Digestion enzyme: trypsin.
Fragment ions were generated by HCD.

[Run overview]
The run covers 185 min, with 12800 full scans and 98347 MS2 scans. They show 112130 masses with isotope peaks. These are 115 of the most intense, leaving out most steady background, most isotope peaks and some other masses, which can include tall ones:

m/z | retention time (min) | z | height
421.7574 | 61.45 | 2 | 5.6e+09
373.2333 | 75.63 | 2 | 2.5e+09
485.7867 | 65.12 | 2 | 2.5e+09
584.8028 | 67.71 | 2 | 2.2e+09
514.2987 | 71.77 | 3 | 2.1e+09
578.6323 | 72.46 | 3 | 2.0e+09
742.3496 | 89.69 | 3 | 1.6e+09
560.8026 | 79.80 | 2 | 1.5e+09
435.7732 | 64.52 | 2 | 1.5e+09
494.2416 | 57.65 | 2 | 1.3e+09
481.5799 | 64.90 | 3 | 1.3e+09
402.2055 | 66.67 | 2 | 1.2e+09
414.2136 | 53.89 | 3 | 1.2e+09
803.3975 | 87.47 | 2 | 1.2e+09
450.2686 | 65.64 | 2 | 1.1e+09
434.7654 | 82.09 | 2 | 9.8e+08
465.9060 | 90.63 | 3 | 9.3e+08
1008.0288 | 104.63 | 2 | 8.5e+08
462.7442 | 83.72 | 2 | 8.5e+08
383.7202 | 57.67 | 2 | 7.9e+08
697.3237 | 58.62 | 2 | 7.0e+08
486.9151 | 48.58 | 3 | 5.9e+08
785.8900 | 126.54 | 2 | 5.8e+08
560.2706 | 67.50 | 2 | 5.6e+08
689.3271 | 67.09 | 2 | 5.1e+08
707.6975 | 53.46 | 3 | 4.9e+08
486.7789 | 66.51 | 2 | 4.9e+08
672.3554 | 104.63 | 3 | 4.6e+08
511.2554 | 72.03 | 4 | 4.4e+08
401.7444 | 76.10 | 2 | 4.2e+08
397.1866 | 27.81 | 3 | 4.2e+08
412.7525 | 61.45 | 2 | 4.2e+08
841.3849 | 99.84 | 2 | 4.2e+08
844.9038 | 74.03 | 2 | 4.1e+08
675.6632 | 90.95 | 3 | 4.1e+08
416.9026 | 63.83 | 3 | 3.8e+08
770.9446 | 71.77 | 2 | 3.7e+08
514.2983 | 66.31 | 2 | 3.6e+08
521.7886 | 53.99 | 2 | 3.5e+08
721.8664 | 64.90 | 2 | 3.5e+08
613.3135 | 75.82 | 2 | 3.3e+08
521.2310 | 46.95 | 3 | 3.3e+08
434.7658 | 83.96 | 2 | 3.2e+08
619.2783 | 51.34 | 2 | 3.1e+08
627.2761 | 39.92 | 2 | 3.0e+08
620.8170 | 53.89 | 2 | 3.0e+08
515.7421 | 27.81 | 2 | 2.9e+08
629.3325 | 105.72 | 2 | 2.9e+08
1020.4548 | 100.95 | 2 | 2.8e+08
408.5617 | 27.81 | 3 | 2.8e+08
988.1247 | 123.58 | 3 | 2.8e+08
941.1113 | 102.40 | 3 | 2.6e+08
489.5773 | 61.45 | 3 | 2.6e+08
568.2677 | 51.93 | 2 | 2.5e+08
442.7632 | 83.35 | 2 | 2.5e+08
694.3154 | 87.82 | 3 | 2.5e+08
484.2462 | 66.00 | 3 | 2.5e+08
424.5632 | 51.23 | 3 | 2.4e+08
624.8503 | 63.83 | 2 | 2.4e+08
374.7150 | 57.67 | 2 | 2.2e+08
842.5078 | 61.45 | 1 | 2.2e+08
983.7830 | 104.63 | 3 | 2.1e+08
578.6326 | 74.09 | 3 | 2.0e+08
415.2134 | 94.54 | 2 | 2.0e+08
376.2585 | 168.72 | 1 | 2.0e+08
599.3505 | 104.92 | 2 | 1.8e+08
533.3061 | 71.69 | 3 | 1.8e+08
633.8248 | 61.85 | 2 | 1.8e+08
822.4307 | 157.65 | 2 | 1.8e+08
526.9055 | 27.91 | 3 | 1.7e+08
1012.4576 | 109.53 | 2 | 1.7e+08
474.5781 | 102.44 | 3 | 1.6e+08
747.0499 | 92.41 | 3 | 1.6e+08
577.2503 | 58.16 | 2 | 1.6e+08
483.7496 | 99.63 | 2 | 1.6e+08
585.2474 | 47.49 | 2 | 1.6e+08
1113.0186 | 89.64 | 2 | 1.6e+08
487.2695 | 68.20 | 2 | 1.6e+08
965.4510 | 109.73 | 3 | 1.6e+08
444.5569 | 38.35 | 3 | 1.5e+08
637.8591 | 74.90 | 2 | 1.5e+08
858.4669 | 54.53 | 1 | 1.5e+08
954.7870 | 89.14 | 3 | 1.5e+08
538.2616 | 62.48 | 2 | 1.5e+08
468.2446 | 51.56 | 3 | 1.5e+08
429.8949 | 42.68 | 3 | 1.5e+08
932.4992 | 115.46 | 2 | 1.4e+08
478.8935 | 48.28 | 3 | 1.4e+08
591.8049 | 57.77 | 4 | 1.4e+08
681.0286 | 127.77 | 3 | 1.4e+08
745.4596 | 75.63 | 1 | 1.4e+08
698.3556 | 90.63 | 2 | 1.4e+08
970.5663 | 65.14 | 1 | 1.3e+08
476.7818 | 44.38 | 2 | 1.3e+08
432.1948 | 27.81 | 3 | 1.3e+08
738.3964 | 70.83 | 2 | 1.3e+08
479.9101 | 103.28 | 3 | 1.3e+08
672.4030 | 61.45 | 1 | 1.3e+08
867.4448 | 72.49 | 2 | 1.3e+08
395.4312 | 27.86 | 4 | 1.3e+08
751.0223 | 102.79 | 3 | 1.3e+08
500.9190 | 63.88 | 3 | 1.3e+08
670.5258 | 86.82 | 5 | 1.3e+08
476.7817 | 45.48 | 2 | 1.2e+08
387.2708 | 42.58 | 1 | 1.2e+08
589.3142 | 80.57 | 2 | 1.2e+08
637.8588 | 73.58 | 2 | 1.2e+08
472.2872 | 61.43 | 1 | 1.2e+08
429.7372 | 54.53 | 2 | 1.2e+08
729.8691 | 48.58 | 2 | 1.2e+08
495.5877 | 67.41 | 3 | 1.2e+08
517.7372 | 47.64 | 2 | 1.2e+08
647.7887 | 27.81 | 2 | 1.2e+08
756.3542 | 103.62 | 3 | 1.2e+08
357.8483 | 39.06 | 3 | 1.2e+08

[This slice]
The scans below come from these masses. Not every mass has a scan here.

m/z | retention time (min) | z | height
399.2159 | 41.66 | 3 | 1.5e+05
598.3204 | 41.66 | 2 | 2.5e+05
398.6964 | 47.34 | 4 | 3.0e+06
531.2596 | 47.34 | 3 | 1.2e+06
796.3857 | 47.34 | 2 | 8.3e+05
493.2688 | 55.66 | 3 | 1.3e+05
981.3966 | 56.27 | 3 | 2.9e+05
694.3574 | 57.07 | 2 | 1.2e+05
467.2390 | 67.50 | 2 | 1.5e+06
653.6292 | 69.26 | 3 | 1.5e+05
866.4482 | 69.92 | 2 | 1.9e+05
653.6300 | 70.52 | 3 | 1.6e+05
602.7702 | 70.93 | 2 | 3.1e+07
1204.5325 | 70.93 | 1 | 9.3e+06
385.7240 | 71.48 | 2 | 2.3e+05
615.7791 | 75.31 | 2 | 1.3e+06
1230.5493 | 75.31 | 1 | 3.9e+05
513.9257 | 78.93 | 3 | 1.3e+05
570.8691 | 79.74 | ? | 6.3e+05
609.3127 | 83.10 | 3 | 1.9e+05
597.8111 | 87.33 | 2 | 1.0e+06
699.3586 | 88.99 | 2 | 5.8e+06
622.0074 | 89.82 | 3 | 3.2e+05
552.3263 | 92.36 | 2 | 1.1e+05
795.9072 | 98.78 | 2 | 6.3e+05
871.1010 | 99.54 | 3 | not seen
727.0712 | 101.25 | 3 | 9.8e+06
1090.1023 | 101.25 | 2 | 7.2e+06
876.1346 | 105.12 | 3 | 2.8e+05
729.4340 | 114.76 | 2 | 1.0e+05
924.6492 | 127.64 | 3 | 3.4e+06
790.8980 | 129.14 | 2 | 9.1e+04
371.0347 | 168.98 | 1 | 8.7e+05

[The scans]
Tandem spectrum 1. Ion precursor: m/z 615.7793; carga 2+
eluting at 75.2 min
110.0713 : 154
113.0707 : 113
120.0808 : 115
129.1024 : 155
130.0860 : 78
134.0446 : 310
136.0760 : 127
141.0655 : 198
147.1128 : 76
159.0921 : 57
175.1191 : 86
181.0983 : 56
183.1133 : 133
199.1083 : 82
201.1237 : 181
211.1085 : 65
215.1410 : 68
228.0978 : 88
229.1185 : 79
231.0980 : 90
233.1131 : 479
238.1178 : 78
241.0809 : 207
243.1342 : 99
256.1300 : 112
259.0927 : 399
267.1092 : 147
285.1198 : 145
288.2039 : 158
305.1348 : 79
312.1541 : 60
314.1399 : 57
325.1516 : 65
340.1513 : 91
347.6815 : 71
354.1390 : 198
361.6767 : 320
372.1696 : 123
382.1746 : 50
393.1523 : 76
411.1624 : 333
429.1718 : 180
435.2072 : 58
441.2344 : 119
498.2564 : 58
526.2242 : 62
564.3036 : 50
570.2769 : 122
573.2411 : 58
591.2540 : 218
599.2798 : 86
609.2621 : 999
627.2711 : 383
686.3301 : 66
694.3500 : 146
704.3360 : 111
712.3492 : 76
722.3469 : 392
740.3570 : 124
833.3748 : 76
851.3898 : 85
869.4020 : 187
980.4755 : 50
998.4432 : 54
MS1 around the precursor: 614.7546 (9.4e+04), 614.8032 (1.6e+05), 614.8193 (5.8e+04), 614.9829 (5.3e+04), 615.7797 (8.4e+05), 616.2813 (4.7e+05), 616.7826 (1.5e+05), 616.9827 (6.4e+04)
Explained peaks: 134.0446 is y1 | 233.1131 is y2 | 141.0655 is b2 | 228.0978 is b3 | 285.1198 is b4 | 429.1718 is b6 | 526.2242 is b7 | 627.2711 is b8 | 740.3570 is b9 | 869.4020 is b10 | 998.4432 is b11 | 267.1092 is b4-H2O | 354.1390 is b5-H2O | 411.1624 is b6-H2O | 609.2621 is b8-H2O | 722.3469 is b9-H2O | 851.3898 is b10-H2O | 113.0707 is a2 | 599.2798 is a8 | 181.0983 is internal PT-H2O | 199.1083 is internal PT | 201.1237 is internal EV-CO | 211.1085 is internal EV-H2O | 215.1410 is internal TI | 229.1185 is internal EV | 231.0980 is internal EE-CO | 238.1178 is internal GPT-H2O | 241.0809 is internal EE-H2O | 243.1342 is internal IE | 256.1300 is internal GPT | 259.0927 is internal EE | 441.2344 is internal PTIE | 570.2769 is internal PTIEE
Candidate sequences:
- [Delta:H(2)C(2)]-GGSGSGPTIEEVD 85%
- none of these 15%

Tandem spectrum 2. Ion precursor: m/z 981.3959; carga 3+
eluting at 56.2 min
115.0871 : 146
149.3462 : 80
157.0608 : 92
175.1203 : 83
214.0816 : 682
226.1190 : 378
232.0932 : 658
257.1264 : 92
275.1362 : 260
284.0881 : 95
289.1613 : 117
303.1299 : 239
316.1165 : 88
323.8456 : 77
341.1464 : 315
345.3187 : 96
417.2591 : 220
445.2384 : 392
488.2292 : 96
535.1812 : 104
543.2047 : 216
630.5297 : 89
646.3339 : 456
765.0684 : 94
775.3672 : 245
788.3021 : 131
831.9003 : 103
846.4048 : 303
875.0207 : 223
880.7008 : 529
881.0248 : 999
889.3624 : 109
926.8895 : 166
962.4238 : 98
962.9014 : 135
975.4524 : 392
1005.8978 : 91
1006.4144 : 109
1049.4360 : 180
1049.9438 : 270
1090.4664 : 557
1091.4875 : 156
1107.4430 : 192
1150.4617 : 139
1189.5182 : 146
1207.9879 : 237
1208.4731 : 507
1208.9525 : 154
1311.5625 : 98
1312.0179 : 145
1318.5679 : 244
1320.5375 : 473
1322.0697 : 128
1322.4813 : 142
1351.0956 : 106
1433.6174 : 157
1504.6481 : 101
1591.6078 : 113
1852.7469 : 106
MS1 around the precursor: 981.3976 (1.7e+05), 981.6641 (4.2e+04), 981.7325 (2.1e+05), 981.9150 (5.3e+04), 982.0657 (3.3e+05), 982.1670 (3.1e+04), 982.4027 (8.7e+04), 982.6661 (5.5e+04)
Explained peaks: 175.1203 is y1 | 289.1613 is y2 | 417.2591 is y3 | 646.3339 is y6 | 775.3672 is y7 | 846.4048 is y8 | 975.4524 is y9 | 488.2292 is y9(2+) | 1090.4664 is y10 | 1318.5679 is y12 | 1433.6174 is y13 | 1504.6481 is y14 | 926.8895 is y17(2+) | 1049.4360 is y20(2+) | 1150.4617 is y22(2+) | 1207.9879 is y23(2+) | 1320.5375 is y25(2+) | 232.0932 is b3 | 303.1299 is b4 | 1852.7469 is b19 | 1312.0179 is y25-NH3(2+) | 157.0608 is b2-H2O | 214.0816 is b3-H2O | 275.1362 is a4 | 226.1190 is internal PQ | 316.1165 is internal ADE | 341.1464 is internal PQD | 543.2047 is internal PQDSD | 1049.9438 is y20(2+) iso1
Candidate sequences:
- SSGAPQDSDSSATC[Carbamidomethyl]SADEVDEAEGGDKNR 99%

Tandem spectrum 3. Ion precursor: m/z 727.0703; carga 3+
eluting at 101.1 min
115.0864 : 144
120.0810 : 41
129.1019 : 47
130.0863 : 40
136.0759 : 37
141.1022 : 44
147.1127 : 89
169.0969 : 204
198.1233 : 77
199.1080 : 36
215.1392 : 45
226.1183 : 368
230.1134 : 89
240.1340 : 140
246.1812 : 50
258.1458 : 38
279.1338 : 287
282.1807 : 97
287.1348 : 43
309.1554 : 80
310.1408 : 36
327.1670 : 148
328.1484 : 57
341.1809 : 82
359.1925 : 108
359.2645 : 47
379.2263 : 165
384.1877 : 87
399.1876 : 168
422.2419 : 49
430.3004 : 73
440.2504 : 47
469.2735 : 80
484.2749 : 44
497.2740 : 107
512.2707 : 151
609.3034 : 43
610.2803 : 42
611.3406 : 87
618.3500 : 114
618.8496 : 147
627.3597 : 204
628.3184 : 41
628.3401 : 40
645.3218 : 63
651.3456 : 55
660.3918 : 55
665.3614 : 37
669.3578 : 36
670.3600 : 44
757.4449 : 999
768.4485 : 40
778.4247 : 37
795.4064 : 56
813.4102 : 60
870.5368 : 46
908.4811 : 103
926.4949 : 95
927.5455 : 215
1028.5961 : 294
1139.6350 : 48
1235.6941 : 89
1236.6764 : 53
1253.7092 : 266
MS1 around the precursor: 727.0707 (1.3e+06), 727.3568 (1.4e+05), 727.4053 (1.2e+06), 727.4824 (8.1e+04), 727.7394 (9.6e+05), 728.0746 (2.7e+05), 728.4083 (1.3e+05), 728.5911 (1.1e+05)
Explained peaks: 147.1127 is y1 | 246.1812 is y2 | 359.2645 is y3 | 430.3004 is y4 | 660.3918 is y6 | 757.4449 is y7 | 379.2263 is y7(2+) | 870.5368 is y8 | 927.5455 is y9 | 1028.5961 is y10 | 1253.7092 is y12 | 627.3597 is y12(2+) | 258.1458 is b3 | 359.1925 is b4 | 645.3218 is b7 | 813.4102 is b9 | 926.4949 is b10 | 129.1019 is y1-H2O | 130.0863 is y1-NH3 | 1139.6350 is y11-NH3 | 1235.6941 is y12-H2O | 1236.6764 is y12-NH3 | 618.3500 is y12-H2O(2+) | 618.8496 is y12-NH3(2+) | 240.1340 is b3-H2O | 341.1809 is b4-H2O | 795.4064 is b9-H2O | 908.4811 is b10-H2O | 141.1022 is internal PA-CO | 169.0969 is internal PA | 198.1233 is internal PQ-CO | 199.1080 is internal TP | 215.1392 is internal IT | 226.1183 is internal PQ | 230.1134 is internal TQ | 282.1807 is internal PAL | 287.1348 is internal TQG | 309.1554 is internal PQT-H2O | 310.1408 is internal PTE-H2O | 327.1670 is internal PQT | 328.1484 is internal PTE | 384.1877 is internal QGTP | 399.1876 is internal PTEA | 440.2504 is internal LPQT | 497.2740 is internal PQTGI | 512.2707 is internal PTEAL | 611.3406 is internal PTEALV
Candidate sequences:
- GSITQGTPALPQTGIPTEALVK 99%

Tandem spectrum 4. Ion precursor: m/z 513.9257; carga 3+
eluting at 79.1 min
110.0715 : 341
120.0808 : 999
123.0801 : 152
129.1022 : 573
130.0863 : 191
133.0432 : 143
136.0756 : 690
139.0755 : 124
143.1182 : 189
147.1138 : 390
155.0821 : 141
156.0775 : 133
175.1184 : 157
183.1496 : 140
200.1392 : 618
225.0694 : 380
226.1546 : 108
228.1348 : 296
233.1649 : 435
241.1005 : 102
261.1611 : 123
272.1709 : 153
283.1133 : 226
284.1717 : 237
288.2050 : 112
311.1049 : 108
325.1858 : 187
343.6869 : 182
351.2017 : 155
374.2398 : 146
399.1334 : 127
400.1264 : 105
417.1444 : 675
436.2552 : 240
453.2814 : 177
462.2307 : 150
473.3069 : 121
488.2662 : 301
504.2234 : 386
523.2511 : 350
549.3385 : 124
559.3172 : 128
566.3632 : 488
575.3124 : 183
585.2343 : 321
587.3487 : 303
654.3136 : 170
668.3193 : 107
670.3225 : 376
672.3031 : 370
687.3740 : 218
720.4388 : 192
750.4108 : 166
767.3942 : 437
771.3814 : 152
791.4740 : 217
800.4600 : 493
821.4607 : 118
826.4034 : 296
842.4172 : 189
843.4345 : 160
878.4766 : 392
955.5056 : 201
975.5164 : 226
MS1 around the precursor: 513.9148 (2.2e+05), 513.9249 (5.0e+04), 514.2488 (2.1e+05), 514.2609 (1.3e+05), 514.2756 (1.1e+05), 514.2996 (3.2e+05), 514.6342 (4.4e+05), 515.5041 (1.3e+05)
Explained peaks: 147.1138 is y1 | 351.2017 is y3 | 523.2511 is y5 | 670.3225 is y6 | 826.4034 is y8 | 504.2234 is b4 | 771.3814 is b7 | 129.1022 is y1-H2O | 130.0863 is y1-NH3 | 654.3136 is y12-NH3(2+) | 120.0808 is imm F | 133.0432 is imm C(cam)
Candidate sequences:
- KSQC[Carbamidomethyl]PIGVFGN[Deamidated]GFK 98%

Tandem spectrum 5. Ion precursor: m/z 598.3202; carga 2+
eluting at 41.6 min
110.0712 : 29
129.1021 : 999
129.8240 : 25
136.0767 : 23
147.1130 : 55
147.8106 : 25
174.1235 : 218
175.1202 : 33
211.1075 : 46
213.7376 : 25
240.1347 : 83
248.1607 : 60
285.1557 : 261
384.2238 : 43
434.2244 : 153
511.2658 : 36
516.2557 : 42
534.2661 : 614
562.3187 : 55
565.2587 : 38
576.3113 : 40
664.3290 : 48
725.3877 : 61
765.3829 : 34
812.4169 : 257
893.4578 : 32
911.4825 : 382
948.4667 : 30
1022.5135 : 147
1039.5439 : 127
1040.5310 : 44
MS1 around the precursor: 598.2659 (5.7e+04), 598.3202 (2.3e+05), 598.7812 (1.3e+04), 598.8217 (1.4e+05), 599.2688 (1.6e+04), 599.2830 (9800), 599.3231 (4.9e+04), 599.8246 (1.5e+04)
Explained peaks: 147.1130 is y1 | 248.1607 is y2 | 434.2244 is y4 | 562.3187 is y5 | 725.3877 is y6 | 812.4169 is y7 | 911.4825 is y8 | 1039.5439 is y9 | 285.1557 is b2 | 384.2238 is b3 | 1022.5135 is y9-NH3 | 511.2658 is y9-H2O(2+) | 516.2557 is b9-H2O(2+) | 129.1021 is a1 | 136.0767 is imm Y
Candidate sequences:
- [Carbamidomethyl]-VQVSYKGETK 85%
- none of these 15%

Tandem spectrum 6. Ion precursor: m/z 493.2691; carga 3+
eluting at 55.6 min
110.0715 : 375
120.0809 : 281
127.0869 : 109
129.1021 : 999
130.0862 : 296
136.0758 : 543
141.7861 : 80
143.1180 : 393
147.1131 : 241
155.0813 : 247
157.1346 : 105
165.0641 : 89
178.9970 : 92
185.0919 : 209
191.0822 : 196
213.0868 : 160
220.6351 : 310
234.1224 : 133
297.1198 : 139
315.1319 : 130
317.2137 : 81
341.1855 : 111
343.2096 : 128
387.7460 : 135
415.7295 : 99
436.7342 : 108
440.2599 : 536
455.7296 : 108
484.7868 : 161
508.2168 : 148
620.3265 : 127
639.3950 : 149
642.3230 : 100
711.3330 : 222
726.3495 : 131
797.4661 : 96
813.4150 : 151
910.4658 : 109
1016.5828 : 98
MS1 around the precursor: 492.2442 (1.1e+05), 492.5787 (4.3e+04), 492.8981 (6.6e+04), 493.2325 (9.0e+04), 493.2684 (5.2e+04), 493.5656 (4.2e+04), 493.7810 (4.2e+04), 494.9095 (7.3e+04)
Explained peaks: 343.2096 is y3 | 440.2599 is y4 | 220.6351 is y4(2+) | 639.3950 is y6 | 213.0868 is b2 | 508.2168 is b5 | 455.7296 is b9(2+) | 185.0919 is a2 | 110.0715 is imm H | 120.0809 is imm F
Candidate sequences:
- [Delta:H(2)C(2)]-ADTGHAFLAKPPAR 35%
- none of these 65%

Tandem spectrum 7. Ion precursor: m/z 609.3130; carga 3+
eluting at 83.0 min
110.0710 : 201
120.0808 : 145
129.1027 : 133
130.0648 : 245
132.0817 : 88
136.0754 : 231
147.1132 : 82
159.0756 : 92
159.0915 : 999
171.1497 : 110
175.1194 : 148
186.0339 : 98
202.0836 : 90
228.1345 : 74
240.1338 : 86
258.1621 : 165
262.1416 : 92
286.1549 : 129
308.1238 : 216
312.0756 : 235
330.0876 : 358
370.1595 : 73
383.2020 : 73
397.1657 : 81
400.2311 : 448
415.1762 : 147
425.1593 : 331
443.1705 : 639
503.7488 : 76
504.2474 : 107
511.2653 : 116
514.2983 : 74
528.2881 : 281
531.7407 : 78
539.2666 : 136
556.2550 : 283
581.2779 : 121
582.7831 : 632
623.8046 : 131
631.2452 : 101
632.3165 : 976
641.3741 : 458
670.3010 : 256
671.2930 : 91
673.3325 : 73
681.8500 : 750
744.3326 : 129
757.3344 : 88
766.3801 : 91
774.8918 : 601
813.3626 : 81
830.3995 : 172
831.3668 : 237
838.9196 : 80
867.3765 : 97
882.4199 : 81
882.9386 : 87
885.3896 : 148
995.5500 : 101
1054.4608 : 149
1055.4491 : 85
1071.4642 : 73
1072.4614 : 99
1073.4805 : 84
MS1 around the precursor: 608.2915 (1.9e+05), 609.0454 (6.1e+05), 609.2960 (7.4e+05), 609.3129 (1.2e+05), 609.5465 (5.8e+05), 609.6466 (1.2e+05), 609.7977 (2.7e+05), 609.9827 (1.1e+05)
Explained peaks: 175.1194 is y1 | 400.2311 is y3 | 528.2881 is y4 | 641.3741 is y5 | 995.5500 is y9 | 631.2452 is b5 | 744.3326 is b6 | 831.3668 is b7 | 1072.4614 is b10 | 286.1549 is y2-NH3 | 383.2020 is y3-NH3 | 511.2653 is y4-NH3 | 813.3626 is b7-H2O | 1054.4608 is b10-H2O | 308.1238 is a2 | 110.0710 is imm H | 136.0754 is imm Y
Candidate sequences:
- [Carbamidomethyl]-DYASHLSPGSIIQPQR 30%
- DYASH[Carbamidomethyl]LSPGSIIQPQR 25%
- D[Carbamidomethyl]YASHLSPGSIIQPQR 10%
- none of these 35%
These differ only in where the modification sits.

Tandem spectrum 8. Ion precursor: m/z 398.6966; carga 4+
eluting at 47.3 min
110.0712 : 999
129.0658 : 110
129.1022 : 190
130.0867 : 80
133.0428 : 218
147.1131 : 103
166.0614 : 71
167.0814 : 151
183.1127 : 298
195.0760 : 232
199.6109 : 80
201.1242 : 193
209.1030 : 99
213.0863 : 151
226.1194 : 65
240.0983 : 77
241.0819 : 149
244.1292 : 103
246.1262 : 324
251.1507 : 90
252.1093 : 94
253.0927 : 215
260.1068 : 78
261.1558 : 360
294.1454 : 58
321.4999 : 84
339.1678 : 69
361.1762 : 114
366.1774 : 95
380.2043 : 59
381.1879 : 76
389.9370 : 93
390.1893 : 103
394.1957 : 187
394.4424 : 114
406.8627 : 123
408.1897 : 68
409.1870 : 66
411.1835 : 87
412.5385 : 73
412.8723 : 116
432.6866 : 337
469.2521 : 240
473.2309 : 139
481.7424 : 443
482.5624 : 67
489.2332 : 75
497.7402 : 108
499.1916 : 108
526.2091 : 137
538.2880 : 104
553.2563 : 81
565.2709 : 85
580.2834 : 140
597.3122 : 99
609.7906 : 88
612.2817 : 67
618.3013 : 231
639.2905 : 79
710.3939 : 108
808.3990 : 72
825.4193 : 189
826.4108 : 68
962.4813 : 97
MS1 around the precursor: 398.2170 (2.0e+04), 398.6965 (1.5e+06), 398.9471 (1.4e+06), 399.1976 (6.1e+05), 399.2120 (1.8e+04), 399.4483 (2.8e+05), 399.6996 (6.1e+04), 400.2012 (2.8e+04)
Explained peaks: 147.1131 is y1 | 261.1558 is y2 | 199.6109 is y3(2+) | 469.2521 is y4 | 597.3122 is y5 | 710.3939 is y6 | 825.4193 is y7 | 962.4813 is y8 | 481.7424 is y8(2+) | 321.4999 is y8(3+) | 538.2880 is y9(2+) | 618.3013 is y10(2+) | 412.5385 is y10(3+) | 482.5624 is b12(3+) | 129.1022 is y1-H2O | 130.0867 is y1-NH3 | 244.1292 is y2-NH3 | 380.2043 is y3-H2O | 381.1879 is y3-NH3 | 580.2834 is y5-NH3 | 808.3990 is y7-NH3 | 473.2309 is y8-NH3(2+) | 609.7906 is y10-NH3(2+) | 240.0983 is b2-H2O | 241.0819 is b2-NH3 | 339.1678 is b3-H2O | 499.1916 is b4-H2O | 612.2817 is b5-H2O | 432.6866 is b7-H2O(2+) | 489.2332 is b8-H2O(2+) | 553.2563 is b9-H2O(2+) | 394.1957 is p-H2O(4+) | 394.4424 is p-NH3(4+) | 209.1030 is internal AH | 251.1507 is internal IH | 252.1093 is internal HN | 253.0927 is internal HD | 260.1068 is internal VC[Carbamidomethyl] | 366.1774 is internal IHD | 411.1835 is internal C[Carbamidomethyl]IH | 526.2091 is internal C[Carbamidomethyl]IHD | 110.0712 is imm H | 133.0428 is imm C(cam)
Candidate sequences:
- QEVC[Carbamidomethyl]IHDLQAHNK 99%

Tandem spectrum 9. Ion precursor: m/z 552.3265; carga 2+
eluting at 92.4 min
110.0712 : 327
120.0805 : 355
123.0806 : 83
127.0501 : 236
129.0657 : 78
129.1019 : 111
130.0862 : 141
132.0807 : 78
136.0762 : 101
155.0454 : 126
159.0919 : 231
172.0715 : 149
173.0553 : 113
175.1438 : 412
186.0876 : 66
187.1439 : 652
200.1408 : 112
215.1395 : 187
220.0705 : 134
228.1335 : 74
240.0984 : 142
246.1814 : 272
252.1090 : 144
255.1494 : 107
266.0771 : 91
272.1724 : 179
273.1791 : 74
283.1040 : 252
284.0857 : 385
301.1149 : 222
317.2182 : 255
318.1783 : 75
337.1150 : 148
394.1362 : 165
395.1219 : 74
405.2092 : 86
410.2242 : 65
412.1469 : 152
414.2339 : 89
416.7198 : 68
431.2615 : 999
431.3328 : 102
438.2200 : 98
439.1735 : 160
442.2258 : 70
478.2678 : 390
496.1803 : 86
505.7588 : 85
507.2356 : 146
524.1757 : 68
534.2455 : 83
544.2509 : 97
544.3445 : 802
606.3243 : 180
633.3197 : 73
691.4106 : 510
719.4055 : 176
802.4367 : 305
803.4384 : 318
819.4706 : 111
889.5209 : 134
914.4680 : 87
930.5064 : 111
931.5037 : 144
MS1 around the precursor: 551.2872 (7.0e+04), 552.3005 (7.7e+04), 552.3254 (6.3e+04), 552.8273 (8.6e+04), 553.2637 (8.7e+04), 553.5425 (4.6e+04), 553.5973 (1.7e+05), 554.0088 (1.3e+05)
Explained peaks: 478.2678 is y4 | 606.3243 is y6 | 719.4055 is y7 | 889.5209 is y9 | 215.1395 is b2 | 129.1019 is y1-H2O | 130.0862 is y1-NH3 | 187.1439 is a2 | 120.0805 is imm F
Candidate sequences:
- TIGIIGAPFSK 70%
- none of these 30%

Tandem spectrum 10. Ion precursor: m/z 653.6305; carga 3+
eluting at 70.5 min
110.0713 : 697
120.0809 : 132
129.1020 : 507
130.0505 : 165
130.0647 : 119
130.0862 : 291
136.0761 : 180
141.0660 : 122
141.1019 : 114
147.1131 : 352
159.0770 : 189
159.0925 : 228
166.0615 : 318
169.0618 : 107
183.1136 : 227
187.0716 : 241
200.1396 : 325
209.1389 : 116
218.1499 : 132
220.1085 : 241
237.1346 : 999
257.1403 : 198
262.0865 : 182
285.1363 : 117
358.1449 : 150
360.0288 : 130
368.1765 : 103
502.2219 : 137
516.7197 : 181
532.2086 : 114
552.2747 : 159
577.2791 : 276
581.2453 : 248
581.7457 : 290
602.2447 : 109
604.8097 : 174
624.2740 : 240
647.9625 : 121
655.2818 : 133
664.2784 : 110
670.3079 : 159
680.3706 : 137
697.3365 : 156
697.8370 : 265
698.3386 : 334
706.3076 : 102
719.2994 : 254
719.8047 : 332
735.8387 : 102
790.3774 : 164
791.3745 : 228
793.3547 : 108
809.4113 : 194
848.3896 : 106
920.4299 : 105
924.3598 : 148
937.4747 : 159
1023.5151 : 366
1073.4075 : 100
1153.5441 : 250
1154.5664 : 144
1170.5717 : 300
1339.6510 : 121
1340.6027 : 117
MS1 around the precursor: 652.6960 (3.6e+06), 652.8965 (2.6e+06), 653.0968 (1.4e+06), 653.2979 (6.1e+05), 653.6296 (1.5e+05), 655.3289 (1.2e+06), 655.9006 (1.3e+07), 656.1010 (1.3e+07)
Explained peaks: 552.2747 is y4 | 680.3706 is y5 | 809.4113 is y6 | 937.4747 is y7 | 1153.5441 is y9 | 577.2791 is y9(2+) | 1339.6510 is y10 | 670.3079 is y10(2+) | 735.8387 is y11(2+) | 920.4299 is y7-NH3 | 358.1449 is b3-NH3 | 602.2447 is b5-H2O | 200.1396 is a2 | 647.9625 is p-NH3(3+) | 120.0809 is imm F | 159.0925 is imm W
Candidate sequences:
- QVM[Oxidation]NMWSEQEKETFR 98%

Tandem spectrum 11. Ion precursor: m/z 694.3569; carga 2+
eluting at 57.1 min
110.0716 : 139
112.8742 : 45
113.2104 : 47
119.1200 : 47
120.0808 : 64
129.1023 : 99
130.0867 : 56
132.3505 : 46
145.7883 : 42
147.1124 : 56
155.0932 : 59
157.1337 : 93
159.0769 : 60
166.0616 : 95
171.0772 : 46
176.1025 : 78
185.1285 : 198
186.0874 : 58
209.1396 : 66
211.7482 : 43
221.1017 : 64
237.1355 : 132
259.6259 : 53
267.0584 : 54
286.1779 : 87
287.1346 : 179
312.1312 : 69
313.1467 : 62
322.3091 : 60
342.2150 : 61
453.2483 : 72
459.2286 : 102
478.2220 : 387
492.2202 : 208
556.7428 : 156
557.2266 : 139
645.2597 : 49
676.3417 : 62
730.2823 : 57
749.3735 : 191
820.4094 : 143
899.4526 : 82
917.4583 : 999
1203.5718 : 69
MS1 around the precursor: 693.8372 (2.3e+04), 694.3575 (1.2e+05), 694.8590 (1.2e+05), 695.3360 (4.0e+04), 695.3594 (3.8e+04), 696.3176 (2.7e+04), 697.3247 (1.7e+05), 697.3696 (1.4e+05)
Explained peaks: 147.1124 is y1 | 749.3735 is y7 | 820.4094 is y8 | 917.4583 is y9 | 459.2286 is y9(2+) | 1203.5718 is y12 | 185.1285 is b2 | 286.1779 is b3 | 129.1023 is y1-H2O | 130.0867 is y1-NH3 | 899.4526 is y9-H2O | 453.2483 is b5-H2O | 157.1337 is a2 | 159.0769 is internal TG | 186.0874 is internal GQ | 287.1346 is internal TGQ
Candidate sequences:
- LATGQPAGSEDLTK 90%

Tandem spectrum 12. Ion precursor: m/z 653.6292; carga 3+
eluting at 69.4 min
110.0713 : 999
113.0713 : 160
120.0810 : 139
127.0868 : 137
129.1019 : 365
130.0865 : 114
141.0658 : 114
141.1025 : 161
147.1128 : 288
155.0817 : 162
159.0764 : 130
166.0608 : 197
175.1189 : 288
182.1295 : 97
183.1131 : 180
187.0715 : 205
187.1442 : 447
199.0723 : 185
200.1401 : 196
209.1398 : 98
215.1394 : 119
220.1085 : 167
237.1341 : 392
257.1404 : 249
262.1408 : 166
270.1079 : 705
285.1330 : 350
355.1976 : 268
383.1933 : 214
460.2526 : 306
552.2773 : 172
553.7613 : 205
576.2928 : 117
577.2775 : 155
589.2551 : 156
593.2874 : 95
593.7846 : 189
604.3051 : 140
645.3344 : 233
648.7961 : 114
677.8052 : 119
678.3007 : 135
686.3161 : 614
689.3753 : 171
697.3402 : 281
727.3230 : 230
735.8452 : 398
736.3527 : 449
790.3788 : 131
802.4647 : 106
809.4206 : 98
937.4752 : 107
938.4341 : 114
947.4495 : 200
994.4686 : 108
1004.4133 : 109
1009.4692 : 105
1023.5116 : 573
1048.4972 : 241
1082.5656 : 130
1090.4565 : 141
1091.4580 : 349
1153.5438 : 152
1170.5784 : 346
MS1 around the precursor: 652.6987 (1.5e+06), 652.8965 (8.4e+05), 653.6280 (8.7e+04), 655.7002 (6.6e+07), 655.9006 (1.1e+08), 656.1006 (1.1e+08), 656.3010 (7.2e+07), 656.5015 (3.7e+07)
The same precursor as scan 10. The peaks in common include that scan's y4, y6, y7, y9, y9(2+) and y11(2+).
Explained peaks: 175.1189 is y1 | 552.2773 is y4 | 809.4206 is y6 | 937.4752 is y7 | 1153.5438 is y9 | 577.2775 is y9(2+) | 735.8452 is y11(2+) | 1048.4972 is y8-H2O | 727.3230 is y11-NH3(2+) | 200.1401 is a2 | 120.0810 is imm F | 736.3527 is y11(2+) iso1
Candidate sequences:
- QVM[Oxidation]NMWSEQEKETFR 70%
- QVMNM[Oxidation]WSEQEKETFR 20%
These differ only in where the modification sits.

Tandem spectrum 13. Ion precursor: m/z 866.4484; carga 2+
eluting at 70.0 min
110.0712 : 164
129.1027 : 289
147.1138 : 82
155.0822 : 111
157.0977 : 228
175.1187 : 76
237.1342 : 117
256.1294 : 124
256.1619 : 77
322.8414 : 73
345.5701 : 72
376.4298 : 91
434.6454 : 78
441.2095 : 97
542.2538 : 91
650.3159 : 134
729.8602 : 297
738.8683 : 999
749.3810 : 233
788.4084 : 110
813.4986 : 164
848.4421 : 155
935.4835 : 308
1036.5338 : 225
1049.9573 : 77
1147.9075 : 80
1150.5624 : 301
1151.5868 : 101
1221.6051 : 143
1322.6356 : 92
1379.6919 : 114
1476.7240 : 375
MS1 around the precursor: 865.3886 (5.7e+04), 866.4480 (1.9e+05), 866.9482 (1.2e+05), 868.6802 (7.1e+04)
Explained peaks: 175.1187 is y1 | 650.3159 is y6 | 749.3810 is y7 | 848.4421 is y8 | 935.4835 is y9 | 1036.5338 is y10 | 1150.5624 is y11 | 1221.6051 is y12 | 1322.6356 is y13 | 1379.6919 is y14 | 1476.7240 is y15 | 738.8683 is y15(2+) | 788.4084 is y16(2+) | 157.0977 is b2 | 256.1619 is b3 | 729.8602 is y15-H2O(2+) | 129.1027 is a2 | 155.0822 is internal PG | 256.1294 is internal PGT | 441.2095 is internal PGTAN | 542.2538 is internal PGTANT
Candidate sequences:
- GVVPGTANTSVVTSGETR 99%

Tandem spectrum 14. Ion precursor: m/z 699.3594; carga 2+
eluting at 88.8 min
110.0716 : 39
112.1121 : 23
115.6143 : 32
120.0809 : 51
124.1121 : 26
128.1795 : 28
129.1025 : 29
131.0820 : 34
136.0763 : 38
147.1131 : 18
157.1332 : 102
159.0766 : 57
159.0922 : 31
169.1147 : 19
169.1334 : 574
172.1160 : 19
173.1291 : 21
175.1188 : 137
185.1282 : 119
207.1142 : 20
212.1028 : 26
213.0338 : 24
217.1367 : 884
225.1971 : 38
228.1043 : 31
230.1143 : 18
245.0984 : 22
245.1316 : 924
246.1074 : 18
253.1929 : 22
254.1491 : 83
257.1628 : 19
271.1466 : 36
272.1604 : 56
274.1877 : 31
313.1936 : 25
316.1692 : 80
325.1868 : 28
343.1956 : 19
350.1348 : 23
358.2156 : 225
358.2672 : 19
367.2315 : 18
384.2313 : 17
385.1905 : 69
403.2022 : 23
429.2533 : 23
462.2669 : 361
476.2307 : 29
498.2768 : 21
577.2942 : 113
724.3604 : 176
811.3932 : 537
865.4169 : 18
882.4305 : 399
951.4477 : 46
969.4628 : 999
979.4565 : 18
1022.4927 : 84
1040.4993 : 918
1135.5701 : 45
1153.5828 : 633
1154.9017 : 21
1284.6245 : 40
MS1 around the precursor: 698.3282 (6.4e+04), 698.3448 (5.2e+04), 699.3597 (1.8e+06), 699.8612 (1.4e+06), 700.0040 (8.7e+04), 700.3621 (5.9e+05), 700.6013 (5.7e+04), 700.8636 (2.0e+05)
Explained peaks: 175.1188 is y1 | 274.1877 is y2 | 462.2669 is y4 | 577.2942 is y5 | 724.3604 is y6 | 811.3932 is y7 | 882.4305 is y8 | 969.4628 is y9 | 1040.4993 is y10 | 1153.5828 is y11 | 1284.6245 is y12 | 245.1316 is b2 | 358.2156 is b3 | 429.2533 is b4 | 257.1628 is y2-NH3 | 951.4477 is y9-H2O | 476.2307 is y9-H2O(2+) | 1022.4927 is y10-H2O | 1135.5701 is y11-H2O | 498.2768 is b5-H2O | 217.1367 is a2 | 131.0820 is internal AS-CO | 157.1332 is internal LA-CO | 159.0766 is internal AS | 185.1282 is internal LA | 212.1028 is internal ASA-H2O | 230.1143 is internal ASA | 246.1074 is internal SAS | 254.1491 is internal LAS-H2O | 272.1604 is internal LAS | 316.1692 is internal MLA | 343.1956 is internal LASA | 350.1348 is internal SFD | 403.2022 is internal MLAS | 120.0809 is imm F
Candidate sequences:
- IMLASASFDSTVR 50%
- LMLASASFDSTVR 50%
Mass alone cannot separate the I and L versions.

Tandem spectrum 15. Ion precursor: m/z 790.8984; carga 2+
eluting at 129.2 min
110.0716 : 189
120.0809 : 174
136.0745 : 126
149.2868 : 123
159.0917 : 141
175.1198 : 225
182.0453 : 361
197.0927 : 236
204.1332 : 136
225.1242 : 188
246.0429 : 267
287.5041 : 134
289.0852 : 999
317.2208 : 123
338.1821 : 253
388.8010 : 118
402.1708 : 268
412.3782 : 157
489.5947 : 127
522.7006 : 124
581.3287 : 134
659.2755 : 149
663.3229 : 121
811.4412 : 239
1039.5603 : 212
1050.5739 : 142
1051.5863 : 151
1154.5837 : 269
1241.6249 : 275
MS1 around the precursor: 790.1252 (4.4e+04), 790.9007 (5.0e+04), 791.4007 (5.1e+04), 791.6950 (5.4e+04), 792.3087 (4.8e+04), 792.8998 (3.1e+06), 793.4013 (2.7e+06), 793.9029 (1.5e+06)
Explained peaks: 204.1332 is y2 | 317.2208 is y3 | 581.3287 is y5 | 1050.5739 is y10 | 289.0852 is b2 | 402.1708 is b3 | 659.2755 is b6 | 136.0745 is imm Y | 1051.5863 is y10 iso1
Candidate sequences:
- [Acetyl]-DMLEAGILDTYLGK 85%
- none of these 15%

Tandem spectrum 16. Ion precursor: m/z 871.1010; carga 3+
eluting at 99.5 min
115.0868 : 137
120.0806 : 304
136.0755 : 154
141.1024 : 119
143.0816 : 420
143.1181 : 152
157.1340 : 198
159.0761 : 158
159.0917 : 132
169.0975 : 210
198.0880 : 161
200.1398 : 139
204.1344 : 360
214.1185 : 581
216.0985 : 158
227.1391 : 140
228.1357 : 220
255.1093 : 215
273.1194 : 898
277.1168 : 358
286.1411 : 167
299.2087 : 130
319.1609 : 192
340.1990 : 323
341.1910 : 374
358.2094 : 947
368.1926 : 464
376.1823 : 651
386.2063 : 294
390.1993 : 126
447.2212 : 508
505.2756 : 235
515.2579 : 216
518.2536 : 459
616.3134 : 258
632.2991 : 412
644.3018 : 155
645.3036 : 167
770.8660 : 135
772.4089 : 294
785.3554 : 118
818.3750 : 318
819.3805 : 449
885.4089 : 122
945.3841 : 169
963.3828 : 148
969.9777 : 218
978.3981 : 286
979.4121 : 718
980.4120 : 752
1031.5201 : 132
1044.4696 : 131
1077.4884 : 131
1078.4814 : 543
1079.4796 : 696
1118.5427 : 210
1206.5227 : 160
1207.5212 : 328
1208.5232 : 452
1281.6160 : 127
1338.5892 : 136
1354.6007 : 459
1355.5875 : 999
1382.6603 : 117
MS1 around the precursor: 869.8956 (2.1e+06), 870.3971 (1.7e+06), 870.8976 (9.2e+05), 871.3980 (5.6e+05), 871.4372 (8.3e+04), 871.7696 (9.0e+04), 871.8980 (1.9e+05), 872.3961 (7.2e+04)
Explained peaks: 204.1344 is y2 | 341.1910 is y3 | 616.3134 is y5 | 772.4089 is y7 | 1031.5201 is y9 | 1118.5427 is y10 | 1281.6160 is y11 | 1382.6603 is y12 | 770.8660 is y14(2+) | 969.9777 is y18(2+) | 632.2991 is y11-H2O(2+) | 120.0806 is imm F | 136.0755 is imm Y
Candidate sequences:
- M[Oxidation]AKAAAIGIDLGTTYSC[Carbamidomethyl]VGVFQHGK 90%

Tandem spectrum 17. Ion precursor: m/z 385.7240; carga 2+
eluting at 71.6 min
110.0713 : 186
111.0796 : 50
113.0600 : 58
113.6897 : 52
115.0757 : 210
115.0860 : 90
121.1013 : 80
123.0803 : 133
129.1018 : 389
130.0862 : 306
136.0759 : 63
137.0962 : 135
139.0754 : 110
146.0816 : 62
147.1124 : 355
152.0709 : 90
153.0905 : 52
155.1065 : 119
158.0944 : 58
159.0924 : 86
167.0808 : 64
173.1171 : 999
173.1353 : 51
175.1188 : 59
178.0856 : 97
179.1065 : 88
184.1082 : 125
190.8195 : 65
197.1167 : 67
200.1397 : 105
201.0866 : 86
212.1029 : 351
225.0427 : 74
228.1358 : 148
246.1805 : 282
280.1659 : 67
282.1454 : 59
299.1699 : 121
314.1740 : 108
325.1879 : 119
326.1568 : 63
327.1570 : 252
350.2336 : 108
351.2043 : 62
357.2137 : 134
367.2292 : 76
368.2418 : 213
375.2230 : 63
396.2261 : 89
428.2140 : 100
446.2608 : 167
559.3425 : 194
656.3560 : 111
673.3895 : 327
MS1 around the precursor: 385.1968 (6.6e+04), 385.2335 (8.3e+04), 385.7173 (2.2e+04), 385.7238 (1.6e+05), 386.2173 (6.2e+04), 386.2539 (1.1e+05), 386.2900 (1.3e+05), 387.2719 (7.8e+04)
Explained peaks: 147.1124 is y1 | 246.1805 is y2 | 375.2230 is y3 | 446.2608 is y4 | 559.3425 is y5 | 673.3895 is y6 | 212.1029 is b2 | 325.1879 is b3 | 396.2261 is b4 | 129.1018 is y1-H2O | 130.0862 is y1-NH3 | 357.2137 is y3-H2O | 656.3560 is y6-NH3 | 184.1082 is a2 | 299.1699 is internal NLA | 428.2140 is internal NLAE
Candidate sequences:
- PNLAEVK 99%

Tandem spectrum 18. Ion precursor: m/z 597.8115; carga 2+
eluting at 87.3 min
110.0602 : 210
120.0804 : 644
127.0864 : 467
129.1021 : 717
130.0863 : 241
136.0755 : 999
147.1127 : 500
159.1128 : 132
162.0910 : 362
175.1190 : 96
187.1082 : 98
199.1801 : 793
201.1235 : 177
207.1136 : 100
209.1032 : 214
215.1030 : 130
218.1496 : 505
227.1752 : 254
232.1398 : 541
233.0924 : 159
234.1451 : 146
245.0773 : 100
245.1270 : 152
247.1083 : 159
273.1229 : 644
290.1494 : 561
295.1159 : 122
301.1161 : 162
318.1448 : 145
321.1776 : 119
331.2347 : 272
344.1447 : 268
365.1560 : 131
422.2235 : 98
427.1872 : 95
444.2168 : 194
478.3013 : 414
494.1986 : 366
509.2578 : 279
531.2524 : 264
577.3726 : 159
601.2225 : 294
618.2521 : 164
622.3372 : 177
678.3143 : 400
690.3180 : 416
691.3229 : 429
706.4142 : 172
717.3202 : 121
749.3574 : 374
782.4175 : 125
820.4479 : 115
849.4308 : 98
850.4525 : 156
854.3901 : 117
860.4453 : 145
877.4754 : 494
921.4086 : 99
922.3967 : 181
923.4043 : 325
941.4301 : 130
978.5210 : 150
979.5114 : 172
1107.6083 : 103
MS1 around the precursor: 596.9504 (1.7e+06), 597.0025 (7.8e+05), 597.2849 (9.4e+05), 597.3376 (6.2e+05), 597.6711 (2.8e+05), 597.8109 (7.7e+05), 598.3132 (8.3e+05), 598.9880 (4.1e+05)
Explained peaks: 147.1127 is y1 | 218.1496 is y2 | 331.2347 is y3 | 478.3013 is y4 | 577.3726 is y5 | 706.4142 is y6 | 820.4479 is y7 | 877.4754 is y8 | 318.1448 is b2 | 618.2521 is b5 | 717.3202 is b6 | 129.1021 is y1-H2O | 130.0863 is y1-NH3 | 201.1235 is y2-NH3 | 860.4453 is y8-NH3 | 301.1161 is b2-NH3 | 601.2225 is b5-NH3 | 127.0864 is a1 | 290.1494 is a2 | 120.0804 is imm F | 136.0755 is imm Y
Candidate sequences:
- [Delta:H(2)C(2)]-QYGNEVFLAK 80%
- none of these 20%

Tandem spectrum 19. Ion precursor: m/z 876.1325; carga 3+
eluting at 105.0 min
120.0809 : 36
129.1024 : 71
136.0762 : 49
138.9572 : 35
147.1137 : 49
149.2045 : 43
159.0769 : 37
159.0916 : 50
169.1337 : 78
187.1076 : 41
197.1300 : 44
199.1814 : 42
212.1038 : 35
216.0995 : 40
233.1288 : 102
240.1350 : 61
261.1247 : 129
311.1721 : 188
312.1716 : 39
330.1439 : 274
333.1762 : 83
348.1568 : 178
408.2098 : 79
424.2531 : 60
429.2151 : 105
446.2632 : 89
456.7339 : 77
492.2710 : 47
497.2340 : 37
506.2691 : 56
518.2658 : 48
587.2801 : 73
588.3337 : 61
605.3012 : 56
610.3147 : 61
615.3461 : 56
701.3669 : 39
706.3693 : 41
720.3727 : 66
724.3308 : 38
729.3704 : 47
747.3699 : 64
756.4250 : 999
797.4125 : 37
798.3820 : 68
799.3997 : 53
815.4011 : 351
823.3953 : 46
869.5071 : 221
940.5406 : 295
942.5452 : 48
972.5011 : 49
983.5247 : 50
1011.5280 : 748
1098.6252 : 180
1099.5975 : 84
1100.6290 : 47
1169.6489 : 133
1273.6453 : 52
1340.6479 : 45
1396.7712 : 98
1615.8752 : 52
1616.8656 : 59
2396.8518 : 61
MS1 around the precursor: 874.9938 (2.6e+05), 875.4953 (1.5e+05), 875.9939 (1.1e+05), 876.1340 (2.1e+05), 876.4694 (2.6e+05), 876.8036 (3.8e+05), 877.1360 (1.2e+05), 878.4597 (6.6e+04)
Explained peaks: 147.1137 is y1 | 333.1762 is y3 | 446.2632 is y4 | 588.3337 is y6 | 756.4250 is y8 | 869.5071 is y9 | 940.5406 is y10 | 1098.6252 is y12 | 1169.6489 is y13 | 1615.8752 is y17 | 701.3669 is b6 | 815.4011 is b7 | 408.2098 is b7(2+) | 456.7339 is b8(2+) | 1011.5280 is b9 | 506.2691 is b9(2+) | 729.3704 is b13(2+) | 129.1024 is y1-H2O | 798.3820 is b7-NH3 | 1340.6479 is b12-H2O | 720.3727 is b13-H2O(2+) | 799.3997 is b15-H2O(2+) | 159.0769 is internal AS | 169.1337 is internal PV-CO | 187.1076 is internal SV | 197.1300 is internal PV | 212.1038 is internal NP | 233.1288 is internal PY-CO | 240.1350 is internal PAA | 261.1247 is internal PY | 311.1721 is internal NPV | 330.1439 is internal PYS-H2O | 348.1568 is internal PYS | 424.2531 is internal PAAAI | 518.2658 is internal PYSVA | 136.0762 is imm Y | 159.0916 is imm W | 1616.8656 is y17 iso1
Candidate sequences:
- KAVESWNPVPYSVASAAIPAAAIGEK 99%

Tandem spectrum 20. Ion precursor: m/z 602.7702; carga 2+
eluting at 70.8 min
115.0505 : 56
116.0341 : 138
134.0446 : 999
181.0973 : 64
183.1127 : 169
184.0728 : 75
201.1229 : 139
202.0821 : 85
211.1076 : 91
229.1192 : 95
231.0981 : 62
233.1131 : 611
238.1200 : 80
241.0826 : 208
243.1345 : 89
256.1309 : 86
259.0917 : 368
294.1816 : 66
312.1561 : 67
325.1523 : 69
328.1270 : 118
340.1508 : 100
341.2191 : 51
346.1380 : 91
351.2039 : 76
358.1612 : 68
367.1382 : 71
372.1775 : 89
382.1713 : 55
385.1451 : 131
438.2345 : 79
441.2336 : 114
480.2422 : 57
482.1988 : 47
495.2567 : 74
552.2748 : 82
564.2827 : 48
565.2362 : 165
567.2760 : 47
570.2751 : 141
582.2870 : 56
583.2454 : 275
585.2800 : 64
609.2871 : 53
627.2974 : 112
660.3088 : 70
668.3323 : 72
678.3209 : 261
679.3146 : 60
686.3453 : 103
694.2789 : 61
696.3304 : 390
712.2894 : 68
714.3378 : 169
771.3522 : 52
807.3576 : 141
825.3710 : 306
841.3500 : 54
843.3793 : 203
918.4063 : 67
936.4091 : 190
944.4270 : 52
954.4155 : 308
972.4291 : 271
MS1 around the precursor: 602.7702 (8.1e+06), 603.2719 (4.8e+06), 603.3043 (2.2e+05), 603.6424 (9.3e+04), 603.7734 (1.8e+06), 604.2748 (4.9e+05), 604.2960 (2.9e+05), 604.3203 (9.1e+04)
Against scan 1, this peptide measures about 26.02 Da lighter. Shared peaks include scan 1's y1 and y2. Moved by the same mass: scan 1's b2 to 115.0505, b3 to 202.0821, b9 to 714.3378, b10 to 843.3793, b11 to 972.4291.
Explained peaks: 134.0446 is y1 | 233.1131 is y2 | 115.0505 is b2 | 202.0821 is b3 | 346.1380 is b5 | 714.3378 is b9 | 843.3793 is b10 | 972.4291 is b11 | 116.0341 is y1-H2O | 184.0728 is b3-H2O | 328.1270 is b5-H2O | 385.1451 is b6-H2O | 482.1988 is b7-H2O | 583.2454 is b8-H2O | 696.3304 is b9-H2O | 825.3710 is b10-H2O | 954.4155 is b11-H2O | 686.3453 is a9 | 944.4270 is a11 | 201.1229 is internal EV-CO | 211.1076 is internal EV-H2O | 229.1192 is internal EV | 231.0981 is internal EE-CO | 238.1200 is internal GPT-H2O | 241.0826 is internal EE-H2O | 243.1345 is internal IE | 256.1309 is internal GPT | 259.0917 is internal EE | 340.1508 is internal EEV-H2O | 358.1612 is internal EEV | 372.1775 is internal IEE | 441.2336 is internal PTIE | 570.2751 is internal PTIEE
Candidate sequences:
- GGSGSGPTIEEVD 99%

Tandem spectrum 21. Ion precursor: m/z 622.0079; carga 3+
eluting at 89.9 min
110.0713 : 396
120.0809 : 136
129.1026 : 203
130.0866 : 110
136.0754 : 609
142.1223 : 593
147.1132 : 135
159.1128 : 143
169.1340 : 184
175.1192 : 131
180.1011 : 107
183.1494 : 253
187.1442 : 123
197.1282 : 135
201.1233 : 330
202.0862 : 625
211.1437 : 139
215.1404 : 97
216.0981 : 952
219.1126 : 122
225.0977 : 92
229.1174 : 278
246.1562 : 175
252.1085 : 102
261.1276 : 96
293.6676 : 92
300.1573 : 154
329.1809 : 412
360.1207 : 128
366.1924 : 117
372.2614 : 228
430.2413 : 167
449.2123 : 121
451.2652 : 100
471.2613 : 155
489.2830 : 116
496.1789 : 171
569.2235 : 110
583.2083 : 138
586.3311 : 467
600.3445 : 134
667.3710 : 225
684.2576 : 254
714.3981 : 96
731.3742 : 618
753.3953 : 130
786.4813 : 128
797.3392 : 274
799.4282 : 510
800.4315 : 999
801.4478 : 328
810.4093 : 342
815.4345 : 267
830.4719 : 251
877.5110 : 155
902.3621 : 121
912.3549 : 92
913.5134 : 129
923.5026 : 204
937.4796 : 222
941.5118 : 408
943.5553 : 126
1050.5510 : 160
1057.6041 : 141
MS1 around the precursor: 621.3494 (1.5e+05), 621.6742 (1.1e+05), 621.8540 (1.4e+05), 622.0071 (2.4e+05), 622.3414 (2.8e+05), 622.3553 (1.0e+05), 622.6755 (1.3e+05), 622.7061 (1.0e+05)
Explained peaks: 147.1132 is y1 | 372.2614 is y3 | 731.3742 is y6 | 366.1924 is y6(2+) | 941.5118 is y8 | 471.2613 is y8(2+) | 753.3953 is b8 | 810.4093 is b9 | 923.5026 is b10 | 129.1026 is y1-H2O | 130.0866 is y1-NH3 | 877.5110 is y8-CH4SO
Candidate sequences:
- APVGPVTMGLPLPM[Oxidation]DPKK 90%

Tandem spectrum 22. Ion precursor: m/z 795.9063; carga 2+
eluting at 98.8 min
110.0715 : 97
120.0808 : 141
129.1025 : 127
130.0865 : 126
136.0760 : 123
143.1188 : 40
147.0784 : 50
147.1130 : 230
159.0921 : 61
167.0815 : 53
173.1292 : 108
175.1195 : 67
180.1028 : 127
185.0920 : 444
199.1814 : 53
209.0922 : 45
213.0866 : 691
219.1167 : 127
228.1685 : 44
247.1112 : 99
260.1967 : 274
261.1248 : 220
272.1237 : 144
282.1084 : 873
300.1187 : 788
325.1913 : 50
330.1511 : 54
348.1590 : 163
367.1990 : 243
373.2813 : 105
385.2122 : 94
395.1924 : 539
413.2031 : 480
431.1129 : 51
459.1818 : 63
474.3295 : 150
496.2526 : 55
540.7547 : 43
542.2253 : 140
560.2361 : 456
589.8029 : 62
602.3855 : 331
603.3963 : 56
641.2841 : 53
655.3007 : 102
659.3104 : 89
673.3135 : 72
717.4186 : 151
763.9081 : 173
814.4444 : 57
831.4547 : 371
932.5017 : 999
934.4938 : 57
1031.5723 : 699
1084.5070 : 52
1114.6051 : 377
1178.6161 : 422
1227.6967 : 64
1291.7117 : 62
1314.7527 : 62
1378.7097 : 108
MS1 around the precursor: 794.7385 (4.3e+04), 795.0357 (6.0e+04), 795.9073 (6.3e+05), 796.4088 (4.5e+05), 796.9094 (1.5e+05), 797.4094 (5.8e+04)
Explained peaks: 147.1130 is y1 | 260.1967 is y2 | 373.2813 is y3 | 474.3295 is y4 | 602.3855 is y6 | 717.4186 is y7 | 831.4547 is y8 | 932.5017 is y9 | 1031.5723 is y10 | 1178.6161 is y11 | 589.8029 is y11(2+) | 1378.7097 is y13 | 213.0866 is b2 | 300.1187 is b3 | 413.2031 is b4 | 560.2361 is b5 | 659.3104 is b6 | 129.1025 is y1-H2O | 130.0865 is y1-NH3 | 1114.6051 is y11-CH4SO | 1227.6967 is y12-CH4SO | 282.1084 is b3-H2O | 395.1924 is b4-H2O | 542.2253 is b5-H2O | 185.0920 is a2 | 272.1237 is a3 | 763.9081 is p-CH4SO(2+) | 219.1167 is internal M[Oxidation]V-CO | 247.1112 is internal M[Oxidation]V | 261.1248 is internal LM[Oxidation] | 348.1590 is internal SLM[Oxidation]
Candidate sequences:
- [Delta:H(2)C(2)]-DASLM[Oxidation]VTNDGATILK 85%
- none of these 15%

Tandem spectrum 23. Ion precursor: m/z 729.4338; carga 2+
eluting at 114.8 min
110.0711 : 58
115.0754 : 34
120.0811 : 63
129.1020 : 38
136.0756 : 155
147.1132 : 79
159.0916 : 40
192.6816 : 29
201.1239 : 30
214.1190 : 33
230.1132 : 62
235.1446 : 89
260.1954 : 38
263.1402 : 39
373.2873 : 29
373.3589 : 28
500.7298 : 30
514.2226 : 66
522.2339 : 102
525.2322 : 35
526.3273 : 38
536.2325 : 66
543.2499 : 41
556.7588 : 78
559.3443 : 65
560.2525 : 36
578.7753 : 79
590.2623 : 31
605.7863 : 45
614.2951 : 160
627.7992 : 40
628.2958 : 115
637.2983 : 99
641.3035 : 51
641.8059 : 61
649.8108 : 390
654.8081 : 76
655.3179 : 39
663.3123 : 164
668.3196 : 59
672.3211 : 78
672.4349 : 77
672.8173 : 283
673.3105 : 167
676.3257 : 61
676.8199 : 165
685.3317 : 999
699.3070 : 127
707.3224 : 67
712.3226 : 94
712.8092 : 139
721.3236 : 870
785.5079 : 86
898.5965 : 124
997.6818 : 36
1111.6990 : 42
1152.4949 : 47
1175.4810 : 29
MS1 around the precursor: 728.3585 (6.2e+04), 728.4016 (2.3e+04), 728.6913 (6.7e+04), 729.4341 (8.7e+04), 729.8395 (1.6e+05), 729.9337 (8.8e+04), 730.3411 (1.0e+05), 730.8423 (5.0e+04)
Explained peaks: 147.1132 is y1 | 260.1954 is y2 | 373.2873 is y3 | 559.3443 is y5 | 672.4349 is y6 | 785.5079 is y7 | 898.5965 is y8 | 997.6818 is y9 | 1111.6990 is y10 | 129.1020 is y1-H2O | 543.2499 is b6-NH3
Candidate sequences:
- GTTSNVLIIGELLK 90%

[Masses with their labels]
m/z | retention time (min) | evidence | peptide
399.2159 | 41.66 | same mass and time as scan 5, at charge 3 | [Carbamidomethyl]-VQVSYKGETK
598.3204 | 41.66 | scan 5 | [Carbamidomethyl]-VQVSYKGETK
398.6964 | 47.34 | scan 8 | QEVC[Carbamidomethyl]IHDLQAHNK
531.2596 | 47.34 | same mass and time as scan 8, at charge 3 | QEVC[Carbamidomethyl]IHDLQAHNK
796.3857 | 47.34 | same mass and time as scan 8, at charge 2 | QEVC[Carbamidomethyl]IHDLQAHNK
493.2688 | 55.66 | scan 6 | [Delta:H(2)C(2)]-ADTGHAFLAKPPAR (only a guess)
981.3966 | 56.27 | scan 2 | SSGAPQDSDSSATC[Carbamidomethyl]SADEVDEAEGGDKNR
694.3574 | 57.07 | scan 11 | LATGQPAGSEDLTK
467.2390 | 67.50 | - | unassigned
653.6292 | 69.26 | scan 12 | QVM[Oxidation]NMWSEQEKETFR (site uncertain)
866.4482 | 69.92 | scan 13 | GVVPGTANTSVVTSGETR
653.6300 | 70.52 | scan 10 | QVM[Oxidation]NMWSEQEKETFR
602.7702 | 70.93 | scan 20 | GGSGSGPTIEEVD
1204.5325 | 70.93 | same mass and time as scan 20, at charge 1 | GGSGSGPTIEEVD
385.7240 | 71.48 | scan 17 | PNLAEVK
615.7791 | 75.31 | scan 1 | [Delta:H(2)C(2)]-GGSGSGPTIEEVD
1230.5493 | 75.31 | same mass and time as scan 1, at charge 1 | [Delta:H(2)C(2)]-GGSGSGPTIEEVD
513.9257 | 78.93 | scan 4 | KSQC[Carbamidomethyl]PIGVFGN[Deamidated]GFK
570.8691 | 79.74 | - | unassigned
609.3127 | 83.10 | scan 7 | [Carbamidomethyl]-DYASHLSPGSIIQPQR (only a guess)
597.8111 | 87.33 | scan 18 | [Delta:H(2)C(2)]-QYGNEVFLAK (uncertain)
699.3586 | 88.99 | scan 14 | IMLASASFDSTVR (I or L uncertain)
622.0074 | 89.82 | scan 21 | APVGPVTMGLPLPM[Oxidation]DPKK
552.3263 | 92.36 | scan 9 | TIGIIGAPFSK (uncertain)
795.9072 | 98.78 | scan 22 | [Delta:H(2)C(2)]-DASLM[Oxidation]VTNDGATILK
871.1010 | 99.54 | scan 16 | M[Oxidation]AKAAAIGIDLGTTYSC[Carbamidomethyl]VGVFQHGK
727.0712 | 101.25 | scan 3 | GSITQGTPALPQTGIPTEALVK
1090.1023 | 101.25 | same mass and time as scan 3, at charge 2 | GSITQGTPALPQTGIPTEALVK
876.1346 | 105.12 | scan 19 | KAVESWNPVPYSVASAAIPAAAIGEK
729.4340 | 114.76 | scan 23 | GTTSNVLIIGELLK
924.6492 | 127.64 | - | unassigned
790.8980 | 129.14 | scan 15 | [Acetyl]-DMLEAGILDTYLGK
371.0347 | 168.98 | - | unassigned